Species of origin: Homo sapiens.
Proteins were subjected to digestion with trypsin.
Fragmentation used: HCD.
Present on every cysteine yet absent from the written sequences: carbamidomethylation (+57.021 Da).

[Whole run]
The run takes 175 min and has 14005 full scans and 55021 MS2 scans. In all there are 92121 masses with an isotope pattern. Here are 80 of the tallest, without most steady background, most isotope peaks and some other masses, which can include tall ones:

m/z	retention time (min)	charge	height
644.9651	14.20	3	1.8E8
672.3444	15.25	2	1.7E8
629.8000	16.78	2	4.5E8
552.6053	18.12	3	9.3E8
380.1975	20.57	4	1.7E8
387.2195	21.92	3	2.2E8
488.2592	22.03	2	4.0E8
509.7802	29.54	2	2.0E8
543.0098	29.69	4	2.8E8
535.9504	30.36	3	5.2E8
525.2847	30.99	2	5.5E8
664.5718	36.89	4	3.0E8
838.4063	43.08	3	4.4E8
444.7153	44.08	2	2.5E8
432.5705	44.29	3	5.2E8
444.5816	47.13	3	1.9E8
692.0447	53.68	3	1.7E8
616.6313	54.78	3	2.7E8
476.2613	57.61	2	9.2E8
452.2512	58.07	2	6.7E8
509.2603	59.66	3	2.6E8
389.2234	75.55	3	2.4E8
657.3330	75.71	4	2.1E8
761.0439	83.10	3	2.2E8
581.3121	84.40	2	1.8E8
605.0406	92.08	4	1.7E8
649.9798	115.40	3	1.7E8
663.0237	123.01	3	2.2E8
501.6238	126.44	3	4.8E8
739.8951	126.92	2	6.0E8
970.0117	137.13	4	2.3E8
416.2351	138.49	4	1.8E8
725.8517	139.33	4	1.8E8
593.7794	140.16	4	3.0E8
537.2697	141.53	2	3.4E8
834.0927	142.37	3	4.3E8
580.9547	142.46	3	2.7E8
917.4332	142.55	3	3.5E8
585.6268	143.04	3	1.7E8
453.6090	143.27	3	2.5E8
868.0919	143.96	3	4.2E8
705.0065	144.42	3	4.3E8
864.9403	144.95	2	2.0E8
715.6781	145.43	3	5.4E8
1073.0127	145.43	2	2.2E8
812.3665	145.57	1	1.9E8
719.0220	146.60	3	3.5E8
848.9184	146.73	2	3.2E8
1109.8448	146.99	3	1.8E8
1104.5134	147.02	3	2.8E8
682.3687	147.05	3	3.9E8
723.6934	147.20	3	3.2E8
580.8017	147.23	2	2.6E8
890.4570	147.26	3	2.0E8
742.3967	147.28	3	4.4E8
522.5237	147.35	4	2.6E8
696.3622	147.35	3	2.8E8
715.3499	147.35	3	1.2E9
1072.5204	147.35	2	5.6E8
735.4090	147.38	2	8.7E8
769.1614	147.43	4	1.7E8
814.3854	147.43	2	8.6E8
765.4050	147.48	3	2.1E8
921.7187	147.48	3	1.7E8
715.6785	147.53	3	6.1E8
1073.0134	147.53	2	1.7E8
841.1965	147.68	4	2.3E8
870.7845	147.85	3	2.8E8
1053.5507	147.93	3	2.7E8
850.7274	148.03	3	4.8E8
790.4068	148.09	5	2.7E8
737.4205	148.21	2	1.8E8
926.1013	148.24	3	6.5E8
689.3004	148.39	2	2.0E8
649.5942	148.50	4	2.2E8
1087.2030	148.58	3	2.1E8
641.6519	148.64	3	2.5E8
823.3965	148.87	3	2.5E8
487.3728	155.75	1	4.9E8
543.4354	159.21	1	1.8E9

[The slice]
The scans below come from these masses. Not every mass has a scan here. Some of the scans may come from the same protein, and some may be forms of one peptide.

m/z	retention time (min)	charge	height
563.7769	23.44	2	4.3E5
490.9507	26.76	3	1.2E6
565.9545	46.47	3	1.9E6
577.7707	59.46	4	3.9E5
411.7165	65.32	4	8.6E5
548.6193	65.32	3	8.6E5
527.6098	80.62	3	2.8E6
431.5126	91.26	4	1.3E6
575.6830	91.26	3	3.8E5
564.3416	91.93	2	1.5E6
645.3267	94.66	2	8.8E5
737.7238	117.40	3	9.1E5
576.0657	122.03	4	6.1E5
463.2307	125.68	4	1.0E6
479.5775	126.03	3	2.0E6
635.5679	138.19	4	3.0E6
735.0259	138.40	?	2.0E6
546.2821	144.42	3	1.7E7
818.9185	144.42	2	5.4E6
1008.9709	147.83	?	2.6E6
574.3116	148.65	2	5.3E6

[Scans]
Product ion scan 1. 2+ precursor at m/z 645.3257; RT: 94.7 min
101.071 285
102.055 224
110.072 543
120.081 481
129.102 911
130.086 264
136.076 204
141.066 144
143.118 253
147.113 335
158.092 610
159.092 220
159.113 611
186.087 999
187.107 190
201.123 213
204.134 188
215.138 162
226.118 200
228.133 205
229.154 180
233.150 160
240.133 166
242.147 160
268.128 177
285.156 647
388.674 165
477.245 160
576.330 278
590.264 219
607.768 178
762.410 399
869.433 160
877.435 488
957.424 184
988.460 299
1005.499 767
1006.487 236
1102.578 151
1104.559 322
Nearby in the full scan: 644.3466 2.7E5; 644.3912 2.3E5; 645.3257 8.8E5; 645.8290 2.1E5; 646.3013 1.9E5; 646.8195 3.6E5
Fragment assignments:
y1: 147.113
y5: 576.330
y6: 762.410
y7: 877.435
y8: 1005.499
y9: 1104.559
b2: 186.087
b3: 285.156
y1-H2O: 129.102
y1-NH3: 130.086
y8-NH3: 988.460
b3-NH3: 268.128
a2: 158.092
int VQ: 228.133
int QI: 242.147
imm(Q): 101.071
imm(W): 159.092
Proposed peptide: NAVQDWSTQIK
ID confidence: near certain, 99%
Source protein: Ras-related protein Rab-3C (RAB3C, Q96E17) (or a close relative)

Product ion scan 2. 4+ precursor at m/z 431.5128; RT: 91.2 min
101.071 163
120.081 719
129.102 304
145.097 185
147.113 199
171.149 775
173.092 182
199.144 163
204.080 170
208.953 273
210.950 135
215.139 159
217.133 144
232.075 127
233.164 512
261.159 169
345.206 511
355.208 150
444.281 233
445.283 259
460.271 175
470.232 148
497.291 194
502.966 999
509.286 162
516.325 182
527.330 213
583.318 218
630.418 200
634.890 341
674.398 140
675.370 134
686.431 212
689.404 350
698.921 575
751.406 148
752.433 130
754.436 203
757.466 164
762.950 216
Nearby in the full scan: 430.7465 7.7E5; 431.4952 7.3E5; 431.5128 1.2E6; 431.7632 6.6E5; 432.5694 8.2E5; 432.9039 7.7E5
Fragment assignments:
y1: 147.113
y4: 516.325
y6: 686.431
y7: 757.466
y11(2+): 634.890
y12(2+): 698.921
y13(2+): 762.950
b2: 199.144
y1-H2O: 129.102
y13-NH3(2+): 754.436
a2: 171.149
imm(Q): 101.071
Proposed peptide: VVQQLRLEAGLNRVK
ID confidence: near certain, 99%
Source protein: Guanine nucleotide-binding protein G(I)/G(S)/G(O) subunit gamma-5 (GNG5, P63218)

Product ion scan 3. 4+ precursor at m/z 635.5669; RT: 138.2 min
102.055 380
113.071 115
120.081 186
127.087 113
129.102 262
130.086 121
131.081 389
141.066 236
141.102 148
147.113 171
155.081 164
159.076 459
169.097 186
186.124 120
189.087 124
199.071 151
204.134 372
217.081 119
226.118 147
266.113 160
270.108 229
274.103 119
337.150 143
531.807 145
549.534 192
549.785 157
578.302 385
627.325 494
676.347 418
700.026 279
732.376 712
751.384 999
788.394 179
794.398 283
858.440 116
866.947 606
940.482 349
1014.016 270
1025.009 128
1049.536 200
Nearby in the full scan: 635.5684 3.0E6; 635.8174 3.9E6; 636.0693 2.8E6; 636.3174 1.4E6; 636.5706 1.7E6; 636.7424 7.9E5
Fragment assignments:
y1: 147.113
y2: 204.134
y10(2+): 531.807
y16(2+): 866.947
y16(3+): 578.302
y17(2+): 940.482
y17(3+): 627.325
y18(2+): 1014.016
y18(3+): 676.347
y19(2+): 1049.536
y19(3+): 700.026
y20(3+): 732.376
y21(3+): 751.384
y22(3+): 794.398
b2: 159.076
y1-H2O: 129.102
y1-NH3: 130.086
y2-H2O: 186.124
y16-NH3(2+): 858.440
b2-H2O: 141.066
b3-H2O: 270.108
a2: 131.081
int GP-CO: 127.087
int PA-CO: 141.102
int GP: 155.081
int PA: 169.097
int SE-CO: 189.087
int SE-H2O: 199.071
int SE: 217.081
int GPA: 226.118
int SEG: 274.103
imm(E): 102.055
imm(F): 120.081
Proposed peptide: ASEGPAFFPGRCAEIFARGQSVGK
ID confidence: very likely, 90%
Source protein: Phenylalanine--tRNA ligase beta subunit (FARSB, Q9NSD9)

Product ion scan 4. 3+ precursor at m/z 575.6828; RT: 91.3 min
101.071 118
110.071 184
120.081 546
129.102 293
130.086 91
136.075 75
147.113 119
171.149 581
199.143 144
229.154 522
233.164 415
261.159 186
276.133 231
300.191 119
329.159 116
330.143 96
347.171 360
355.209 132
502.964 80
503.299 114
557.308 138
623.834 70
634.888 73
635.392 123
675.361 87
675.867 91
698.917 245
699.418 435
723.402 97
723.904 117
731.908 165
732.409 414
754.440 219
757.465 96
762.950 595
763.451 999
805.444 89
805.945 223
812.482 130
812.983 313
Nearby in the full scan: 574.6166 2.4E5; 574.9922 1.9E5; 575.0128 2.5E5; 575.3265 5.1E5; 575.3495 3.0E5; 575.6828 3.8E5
Fragment assignments:
y1: 147.113
y7: 757.465
y11(2+): 634.888
y12(2+): 698.917
y13(2+): 762.950
y14(2+): 812.482
b2: 199.143
y1-H2O: 129.102
y1-NH3: 130.086
y2-NH3: 229.154
y13-NH3(2+): 754.440
a2: 171.149
imm(Q): 101.071
y11(2+) 13C: 635.392
y12(2+) 13C: 699.418
y13(2+) 13C: 763.451
y14(2+) 13C: 812.983
Proposed peptide: VVQQLRLEAGLNRVK via the M+2 peak
ID confidence: very likely, 90%
Source protein: Guanine nucleotide-binding protein G(I)/G(S)/G(O) subunit gamma-5 (GNG5, P63218)

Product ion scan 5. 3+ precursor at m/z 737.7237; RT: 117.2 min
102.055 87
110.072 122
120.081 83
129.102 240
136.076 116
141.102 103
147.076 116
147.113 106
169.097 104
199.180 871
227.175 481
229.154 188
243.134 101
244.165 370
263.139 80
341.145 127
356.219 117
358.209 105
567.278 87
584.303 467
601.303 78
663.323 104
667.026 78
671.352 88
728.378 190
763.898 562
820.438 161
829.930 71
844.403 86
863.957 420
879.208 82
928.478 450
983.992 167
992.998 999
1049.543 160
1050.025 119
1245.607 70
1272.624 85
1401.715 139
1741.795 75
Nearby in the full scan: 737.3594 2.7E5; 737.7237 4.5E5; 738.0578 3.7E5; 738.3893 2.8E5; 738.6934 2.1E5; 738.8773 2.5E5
Fragment assignments:
y1: 147.113
y2: 244.165
y3: 358.209
y5: 584.303
y12(2+): 671.352
y13(2+): 728.378
y14(2+): 763.898
y15(2+): 820.438
y16(2+): 863.957
y17(2+): 928.478
y18(2+): 992.998
y19(2+): 1049.543
b2: 227.175
b3: 356.219
y1-H2O: 129.102
y5-NH3: 567.278
y18-H2O(2+): 983.992
a2: 199.180
int LE: 243.134
int PEN: 341.145
imm(E): 102.055
Proposed peptide: LLEESIANLNRSTSVPENPK
ID confidence: near certain, 99%
Source protein: Glucocorticoid receptor (NR3C1, P04150)

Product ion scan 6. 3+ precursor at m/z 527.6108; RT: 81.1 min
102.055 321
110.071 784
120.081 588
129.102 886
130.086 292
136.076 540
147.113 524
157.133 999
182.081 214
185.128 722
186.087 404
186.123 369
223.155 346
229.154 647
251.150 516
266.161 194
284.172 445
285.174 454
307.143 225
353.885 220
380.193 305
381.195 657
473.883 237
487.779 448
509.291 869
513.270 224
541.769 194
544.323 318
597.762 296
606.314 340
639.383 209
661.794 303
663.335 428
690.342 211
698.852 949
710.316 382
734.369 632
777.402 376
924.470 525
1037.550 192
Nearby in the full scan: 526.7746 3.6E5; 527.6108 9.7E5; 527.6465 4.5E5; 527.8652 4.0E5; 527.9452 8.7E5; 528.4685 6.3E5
Fragment assignments:
y1: 147.113
y6: 777.402
y7: 924.470
y8: 1037.550
y10(2+): 606.314
y11(2+): 663.335
y12(2+): 698.852
y13(2+): 734.369
b2: 185.128
y1-H2O: 129.102
y1-NH3: 130.086
y12-NH3(2+): 690.342
a2: 157.133
imm(F): 120.081
Proposed peptide: LAANSSLFTQRNMK
ID confidence: near certain, 99%
Source protein: Citron Rho-interacting kinase (CIT, O14578)

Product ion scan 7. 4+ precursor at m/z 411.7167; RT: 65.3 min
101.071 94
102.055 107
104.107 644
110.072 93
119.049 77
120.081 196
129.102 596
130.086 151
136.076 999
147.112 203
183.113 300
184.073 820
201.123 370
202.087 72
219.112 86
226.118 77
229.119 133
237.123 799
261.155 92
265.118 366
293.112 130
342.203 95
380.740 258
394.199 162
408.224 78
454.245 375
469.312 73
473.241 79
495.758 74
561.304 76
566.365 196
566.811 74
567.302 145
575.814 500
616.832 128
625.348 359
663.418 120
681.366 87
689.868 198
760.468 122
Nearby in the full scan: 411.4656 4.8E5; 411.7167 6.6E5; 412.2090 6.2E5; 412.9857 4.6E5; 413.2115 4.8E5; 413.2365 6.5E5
Fragment assignments:
y1: 147.112
y2: 261.155
y3: 408.224
y9(2+): 575.814
y10(2+): 625.348
y11(2+): 689.868
b2: 265.118
y1-H2O: 129.102
y1-NH3: 130.086
y9-H2O(2+): 566.811
y9-NH3(2+): 567.302
y10-NH3(2+): 616.832
a2: 237.123
int SL-H2O: 183.113
int SL: 201.123
int EV: 229.119
int YE: 293.112
imm(E): 102.055
imm(F): 120.081
imm(Y): 136.076
Proposed peptide: TYEVSLREKEFNK via the M+1 peak
ID confidence: near certain, 99%
Source protein: DNA damage-binding protein 1 (DDB1, Q16531)

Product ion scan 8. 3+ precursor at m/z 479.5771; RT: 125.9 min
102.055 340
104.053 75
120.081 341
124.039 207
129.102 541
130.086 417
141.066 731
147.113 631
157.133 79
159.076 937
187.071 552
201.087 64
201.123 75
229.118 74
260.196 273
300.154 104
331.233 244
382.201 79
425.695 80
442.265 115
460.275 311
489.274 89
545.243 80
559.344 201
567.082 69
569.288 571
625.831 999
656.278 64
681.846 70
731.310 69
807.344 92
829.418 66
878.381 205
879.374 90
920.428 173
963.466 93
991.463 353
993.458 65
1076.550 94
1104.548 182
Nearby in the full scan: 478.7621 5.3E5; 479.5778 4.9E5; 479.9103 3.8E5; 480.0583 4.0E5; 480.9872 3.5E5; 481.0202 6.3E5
Fragment assignments:
y1: 147.113
y2: 260.196
y3: 331.233
y4: 460.275
y5: 559.344
y8(2+): 489.274
y9(2+): 569.288
y10(2+): 625.831
b2: 187.071
b3: 300.154
b6: 731.310
b7: 878.381
y1-H2O: 129.102
y1-NH3: 130.086
y4-H2O: 442.265
a2: 159.076
int EA: 201.087
int VE-CO: 201.123
int VE: 229.118
imm(E): 102.055
imm(F): 120.081
Proposed peptide: GELCRDFVEALK
ID confidence: near certain, 99%
Source protein: Probable D-lactate dehydrogenase, mitochondrial (LDHD, Q86WU2)

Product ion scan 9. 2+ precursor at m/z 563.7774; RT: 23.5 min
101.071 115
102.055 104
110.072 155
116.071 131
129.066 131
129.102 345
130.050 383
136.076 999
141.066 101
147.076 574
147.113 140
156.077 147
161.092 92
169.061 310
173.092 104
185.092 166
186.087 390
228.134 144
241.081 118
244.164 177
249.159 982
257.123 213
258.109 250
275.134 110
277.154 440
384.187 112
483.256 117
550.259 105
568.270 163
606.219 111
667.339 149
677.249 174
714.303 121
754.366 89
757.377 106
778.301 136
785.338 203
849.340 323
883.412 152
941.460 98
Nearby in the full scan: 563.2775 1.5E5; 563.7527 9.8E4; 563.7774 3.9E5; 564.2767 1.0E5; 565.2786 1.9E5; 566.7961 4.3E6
Fragment assignments:
y1: 147.076
y2: 275.134
y7: 757.377
y9: 941.460
b2: 186.087
y1-H2O: 129.066
y1-NH3: 130.050
y2-H2O: 257.123
y2-NH3: 258.109
b2-NH3: 169.061
int PSAQ: 384.187
int PSAQV: 483.256
int PSPSAQ: 568.270
imm(Q): 101.071
Proposed peptide: GQPSPSAQVQQ
ID confidence: very likely, 90%
Source protein: Isoform Alpha-1 of Mitogen-activated protein kinase 10 (MAPK10, P53779-2)

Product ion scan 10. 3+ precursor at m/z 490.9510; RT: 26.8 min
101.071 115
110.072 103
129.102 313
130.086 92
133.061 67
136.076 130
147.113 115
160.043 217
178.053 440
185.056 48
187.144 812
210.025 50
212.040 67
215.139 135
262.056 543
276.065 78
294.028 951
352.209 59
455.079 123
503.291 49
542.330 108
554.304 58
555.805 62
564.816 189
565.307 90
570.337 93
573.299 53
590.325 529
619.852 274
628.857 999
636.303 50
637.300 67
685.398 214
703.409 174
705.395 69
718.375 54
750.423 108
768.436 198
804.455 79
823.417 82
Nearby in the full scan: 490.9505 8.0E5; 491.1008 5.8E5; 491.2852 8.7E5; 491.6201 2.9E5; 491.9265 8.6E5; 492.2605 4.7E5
Fragment assignments:
y1: 147.113
y4: 503.291
y5: 590.325
y6: 703.409
y6(2+): 352.209
y7: 804.455
y11(2+): 628.857
y12(2+): 685.398
b2: 215.139
b5: 570.337
b7: 768.436
y1-H2O: 129.102
y1-NH3: 130.086
y5-NH3: 573.299
y11-H2O(2+): 619.852
b7-H2O: 750.423
a2: 187.144
imm(Q): 101.071
Proposed peptide: TLQRAPTISERAK
ID confidence: near certain, 99%
Source protein: Serine/threonine-protein kinase OSR1 (OXSR1, O95747)

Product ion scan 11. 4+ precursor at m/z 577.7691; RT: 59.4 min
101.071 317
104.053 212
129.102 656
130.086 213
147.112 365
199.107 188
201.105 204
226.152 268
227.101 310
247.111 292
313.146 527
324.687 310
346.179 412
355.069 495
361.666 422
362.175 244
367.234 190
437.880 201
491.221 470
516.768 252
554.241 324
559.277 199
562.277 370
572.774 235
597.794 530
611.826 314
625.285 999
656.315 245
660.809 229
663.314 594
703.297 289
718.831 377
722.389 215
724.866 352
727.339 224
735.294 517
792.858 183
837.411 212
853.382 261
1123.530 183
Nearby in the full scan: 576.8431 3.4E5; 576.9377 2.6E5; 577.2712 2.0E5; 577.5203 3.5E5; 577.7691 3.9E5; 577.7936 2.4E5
Fragment assignments:
y1: 147.112
y6: 722.389
y7: 837.411
y9(3+): 346.179
y10: 1123.530
y10(2+): 562.277
y11(2+): 597.794
y12(2+): 663.314
y13(2+): 727.339
y14(2+): 792.858
b4: 554.241
b5: 625.285
b5(2+): 313.146
b6(2+): 361.666
b7: 853.382
b8(2+): 491.221
y1-H2O: 129.102
y1-NH3: 130.086
y13-NH3(2+): 718.831
prec-H2O(4+): 572.774
imm(Q): 101.071
imm(M): 104.053
Proposed peptide: MRHEAPMQMASAQDARYGQK via the M+2 peak
ID confidence: near certain, 99%
Source protein: Ras-related protein Rab-3C (RAB3C, Q96E17)

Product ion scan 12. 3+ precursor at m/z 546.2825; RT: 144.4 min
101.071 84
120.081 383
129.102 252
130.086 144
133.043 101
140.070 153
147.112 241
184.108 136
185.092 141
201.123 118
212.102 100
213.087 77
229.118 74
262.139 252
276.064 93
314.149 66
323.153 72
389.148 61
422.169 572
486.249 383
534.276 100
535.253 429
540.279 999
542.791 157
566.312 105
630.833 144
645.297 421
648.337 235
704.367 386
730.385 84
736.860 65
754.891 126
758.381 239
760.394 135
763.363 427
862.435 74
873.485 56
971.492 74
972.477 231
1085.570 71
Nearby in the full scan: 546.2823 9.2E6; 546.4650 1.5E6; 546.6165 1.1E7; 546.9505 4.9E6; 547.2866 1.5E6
Fragment assignments:
y1: 147.112
y2: 262.139
y3: 422.169
y4: 535.253
y5: 648.337
y6: 763.363
y7: 862.435
y9(2+): 566.312
y10(2+): 630.833
y11(2+): 704.367
y12(2+): 754.891
y1-H2O: 129.102
y1-NH3: 130.086
b2-H2O: 212.102
b2-NH3: 213.087
b5-NH3: 645.297
b5-NH3(2+): 323.153
b6-NH3: 758.381
b8-H2O: 971.492
b8-NH3: 972.477
b8-H2O(2+): 486.249
b9-NH3: 1085.570
b9-H2O(2+): 542.791
b12-H2O(2+): 736.860
a1: 101.071
prec-H2O(3+): 540.279
int DI-CO: 201.123
int DI: 229.118
int CD: 276.064
int ICD: 389.148
imm(F): 120.081
imm(C(cam)): 133.043
Proposed peptide: QTFERLVDIICDK
ID confidence: near certain, 99%
Source protein: Ras-related protein Rab-3C (RAB3C, Q96E17)

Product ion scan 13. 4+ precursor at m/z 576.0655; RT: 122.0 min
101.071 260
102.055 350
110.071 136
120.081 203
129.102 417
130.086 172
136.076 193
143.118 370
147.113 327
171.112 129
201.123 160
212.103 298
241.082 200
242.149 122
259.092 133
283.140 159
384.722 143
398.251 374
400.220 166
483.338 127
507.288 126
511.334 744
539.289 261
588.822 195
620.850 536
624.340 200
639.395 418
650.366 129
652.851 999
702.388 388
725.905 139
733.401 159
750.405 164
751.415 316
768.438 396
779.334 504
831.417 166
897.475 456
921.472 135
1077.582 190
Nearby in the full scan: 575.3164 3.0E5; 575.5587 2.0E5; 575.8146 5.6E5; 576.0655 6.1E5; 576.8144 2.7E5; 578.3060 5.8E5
Fragment assignments:
y1: 147.113
y7: 921.472
y9: 1077.582
y9(2+): 539.289
y10(2+): 588.822
y11(2+): 624.340
y12(2+): 652.851
y13(2+): 702.388
y15(2+): 831.417
b3: 398.251
b4: 511.334
b5: 639.395
b6: 768.438
b6(2+): 384.722
b7: 897.475
y1-H2O: 129.102
y1-NH3: 130.086
y9-CH4SO(2+): 507.288
y12-CH4SO(2+): 620.850
b6-NH3: 751.415
a4: 483.338
int AV-CO: 143.118
int AV: 171.112
int EE-H2O: 241.082
int QL: 242.149
int EE: 259.092
imm(Q): 101.071
imm(E): 102.055
Proposed peptide: RQLLQEEVGAVGVETM(ox)RQLK via the M+1 peak
ID confidence: near certain, 99%
Source protein: Probable D-lactate dehydrogenase, mitochondrial (LDHD, Q86WU2)

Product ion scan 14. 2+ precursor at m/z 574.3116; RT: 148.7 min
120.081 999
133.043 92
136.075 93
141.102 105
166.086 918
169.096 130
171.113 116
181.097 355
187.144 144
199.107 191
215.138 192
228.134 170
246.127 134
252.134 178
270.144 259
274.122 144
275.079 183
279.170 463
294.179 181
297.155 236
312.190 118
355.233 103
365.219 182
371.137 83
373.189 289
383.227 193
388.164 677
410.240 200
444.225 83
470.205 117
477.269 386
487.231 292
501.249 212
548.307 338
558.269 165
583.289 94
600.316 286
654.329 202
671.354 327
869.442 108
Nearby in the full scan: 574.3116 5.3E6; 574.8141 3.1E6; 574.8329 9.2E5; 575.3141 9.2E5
Fragment assignments:
y1: 166.086
y2: 279.170
y4: 477.269
y5: 548.307
b2: 228.134
b3: 388.164
b4: 501.249
b5: 600.316
b6: 671.354
b3-NH3: 371.137
b5-NH3: 583.289
b6-NH3: 654.329
int AP-CO: 141.102
int AP: 169.096
int VA: 171.113
int PT-H2O: 181.097
int TL-CO: 187.144
int PT: 199.107
int TL: 215.138
int CL-CO: 246.127
int APT-H2O: 252.134
int APT: 270.144
int CL: 274.122
int NC: 275.079
int PTL-H2O: 294.179
int PTL: 312.190
int CLV: 373.189
int APTL: 383.227
int CLVA: 444.225
int NCLV: 487.231
imm(F): 120.081
imm(C(cam)): 133.043
Proposed peptide: LNCLVAPTLF
ID confidence: near certain, 99%
Source protein: Probable D-lactate dehydrogenase, mitochondrial (LDHD, Q86WU2)

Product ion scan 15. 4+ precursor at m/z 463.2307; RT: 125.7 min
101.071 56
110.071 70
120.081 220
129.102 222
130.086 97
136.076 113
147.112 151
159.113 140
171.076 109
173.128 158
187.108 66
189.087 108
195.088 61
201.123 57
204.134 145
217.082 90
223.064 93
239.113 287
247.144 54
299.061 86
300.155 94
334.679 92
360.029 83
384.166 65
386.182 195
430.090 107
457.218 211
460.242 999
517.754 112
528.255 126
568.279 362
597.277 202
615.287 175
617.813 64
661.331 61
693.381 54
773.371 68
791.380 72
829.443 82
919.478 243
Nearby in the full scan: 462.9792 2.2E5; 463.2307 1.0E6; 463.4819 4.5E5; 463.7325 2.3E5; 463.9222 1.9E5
Fragment assignments:
y1: 147.112
y2: 204.134
y5: 693.381
y7: 919.478
y7(2+): 460.242
y8(2+): 517.754
y9(2+): 568.279
y10(2+): 617.813
y11(2+): 661.331
b2: 239.113
b3: 386.182
b4: 457.218
b5: 528.255
b6: 615.287
y1-H2O: 129.102
y1-NH3: 130.086
y2-NH3: 187.108
b6-H2O: 597.277
int VT-CO: 173.128
int TD-CO: 189.087
int VT: 201.123
int TD: 217.082
int PERFWG: 773.371
imm(H): 110.071
imm(F): 120.081
Proposed peptide: THFAASVTDPERFWGK via the M+1 peak
ID confidence: near certain, 99%
Source protein: Acyl-CoA synthetase short-chain family member 3, mitochondrial (ACSS3, Q9H6R3)

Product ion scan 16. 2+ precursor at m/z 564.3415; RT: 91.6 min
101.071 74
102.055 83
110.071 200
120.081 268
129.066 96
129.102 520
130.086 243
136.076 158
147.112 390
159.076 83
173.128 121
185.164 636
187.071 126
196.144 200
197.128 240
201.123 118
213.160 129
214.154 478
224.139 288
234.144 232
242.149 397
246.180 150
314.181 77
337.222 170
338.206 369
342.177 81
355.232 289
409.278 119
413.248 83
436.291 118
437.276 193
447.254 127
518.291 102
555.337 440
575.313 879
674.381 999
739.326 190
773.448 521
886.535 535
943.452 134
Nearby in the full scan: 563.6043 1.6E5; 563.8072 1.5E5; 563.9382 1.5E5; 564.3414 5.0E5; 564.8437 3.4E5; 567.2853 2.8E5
Fragment assignments:
y1: 147.112
y2: 234.144
y5: 447.254
y6: 518.291
y7: 575.313
y8: 674.381
y9: 773.448
y10: 886.535
b2: 242.149
b3: 355.232
y1-H2O: 129.102
y1-NH3: 130.086
b2-H2O: 224.139
b3-H2O: 337.222
b3-NH3: 338.206
b4-H2O: 436.291
b4-NH3: 437.276
a1: 101.071
a2: 214.154
prec-H2O(2+): 555.337
int GA: 129.066
int LV-CO: 185.164
int LV: 213.160
Proposed peptide: QLLVVGAGGVSK
ID confidence: near certain, 99%
Source protein: Carnosine synthase 1 (CARNS1, A5YM72)

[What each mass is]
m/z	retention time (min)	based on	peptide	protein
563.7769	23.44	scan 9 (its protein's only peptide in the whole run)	GQPSPSAQVQQ	MAPK10 (rests on one peptide)
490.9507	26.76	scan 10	TLQRAPTISERAK	OXSR1
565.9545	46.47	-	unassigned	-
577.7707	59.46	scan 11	MRHEAPMQMASAQDARYGQK via the M+2 peak	RAB3C
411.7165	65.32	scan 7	TYEVSLREKEFNK via the M+1 peak	DDB1
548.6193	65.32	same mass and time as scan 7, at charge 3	TYEVSLREKEFNK via the M+1 peak	DDB1
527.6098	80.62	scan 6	LAANSSLFTQRNMK	CIT
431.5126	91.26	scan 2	VVQQLRLEAGLNRVK	GNG5
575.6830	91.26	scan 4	VVQQLRLEAGLNRVK via the M+2 peak	GNG5
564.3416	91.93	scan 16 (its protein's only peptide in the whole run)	QLLVVGAGGVSK	CARNS1 (rests on one peptide)
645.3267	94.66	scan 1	NAVQDWSTQIK	RAB3C (or a close relative)
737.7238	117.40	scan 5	LLEESIANLNRSTSVPENPK	NR3C1
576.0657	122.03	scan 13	RQLLQEEVGAVGVETM(ox)RQLK via the M+1 peak	LDHD
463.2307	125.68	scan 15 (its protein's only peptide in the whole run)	THFAASVTDPERFWGK via the M+1 peak	ACSS3 (rests on one peptide)
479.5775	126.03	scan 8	GELCRDFVEALK	LDHD
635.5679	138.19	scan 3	ASEGPAFFPGRCAEIFARGQSVGK	FARSB
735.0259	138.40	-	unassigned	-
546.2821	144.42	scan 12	QTFERLVDIICDK	RAB3C
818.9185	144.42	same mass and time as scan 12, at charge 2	QTFERLVDIICDK	RAB3C
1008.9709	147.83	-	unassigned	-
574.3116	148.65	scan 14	LNCLVAPTLF	LDHD

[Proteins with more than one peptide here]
- Scans 1, 11 and 12: 3 peptides of Ras-related protein Rab-3C (RAB3C, Q96E17). These scans cover residues 1-20, 119-129 and 182-194 of its 227 residues. 1 of the peptides could also come from a close relative.
- Scans 8, 13 and 14: 3 peptides of Probable D-lactate dehydrogenase, mitochondrial (LDHD, Q86WU2). These scans cover residues 25-36, 316-325 and 473-492 of its 507 residues.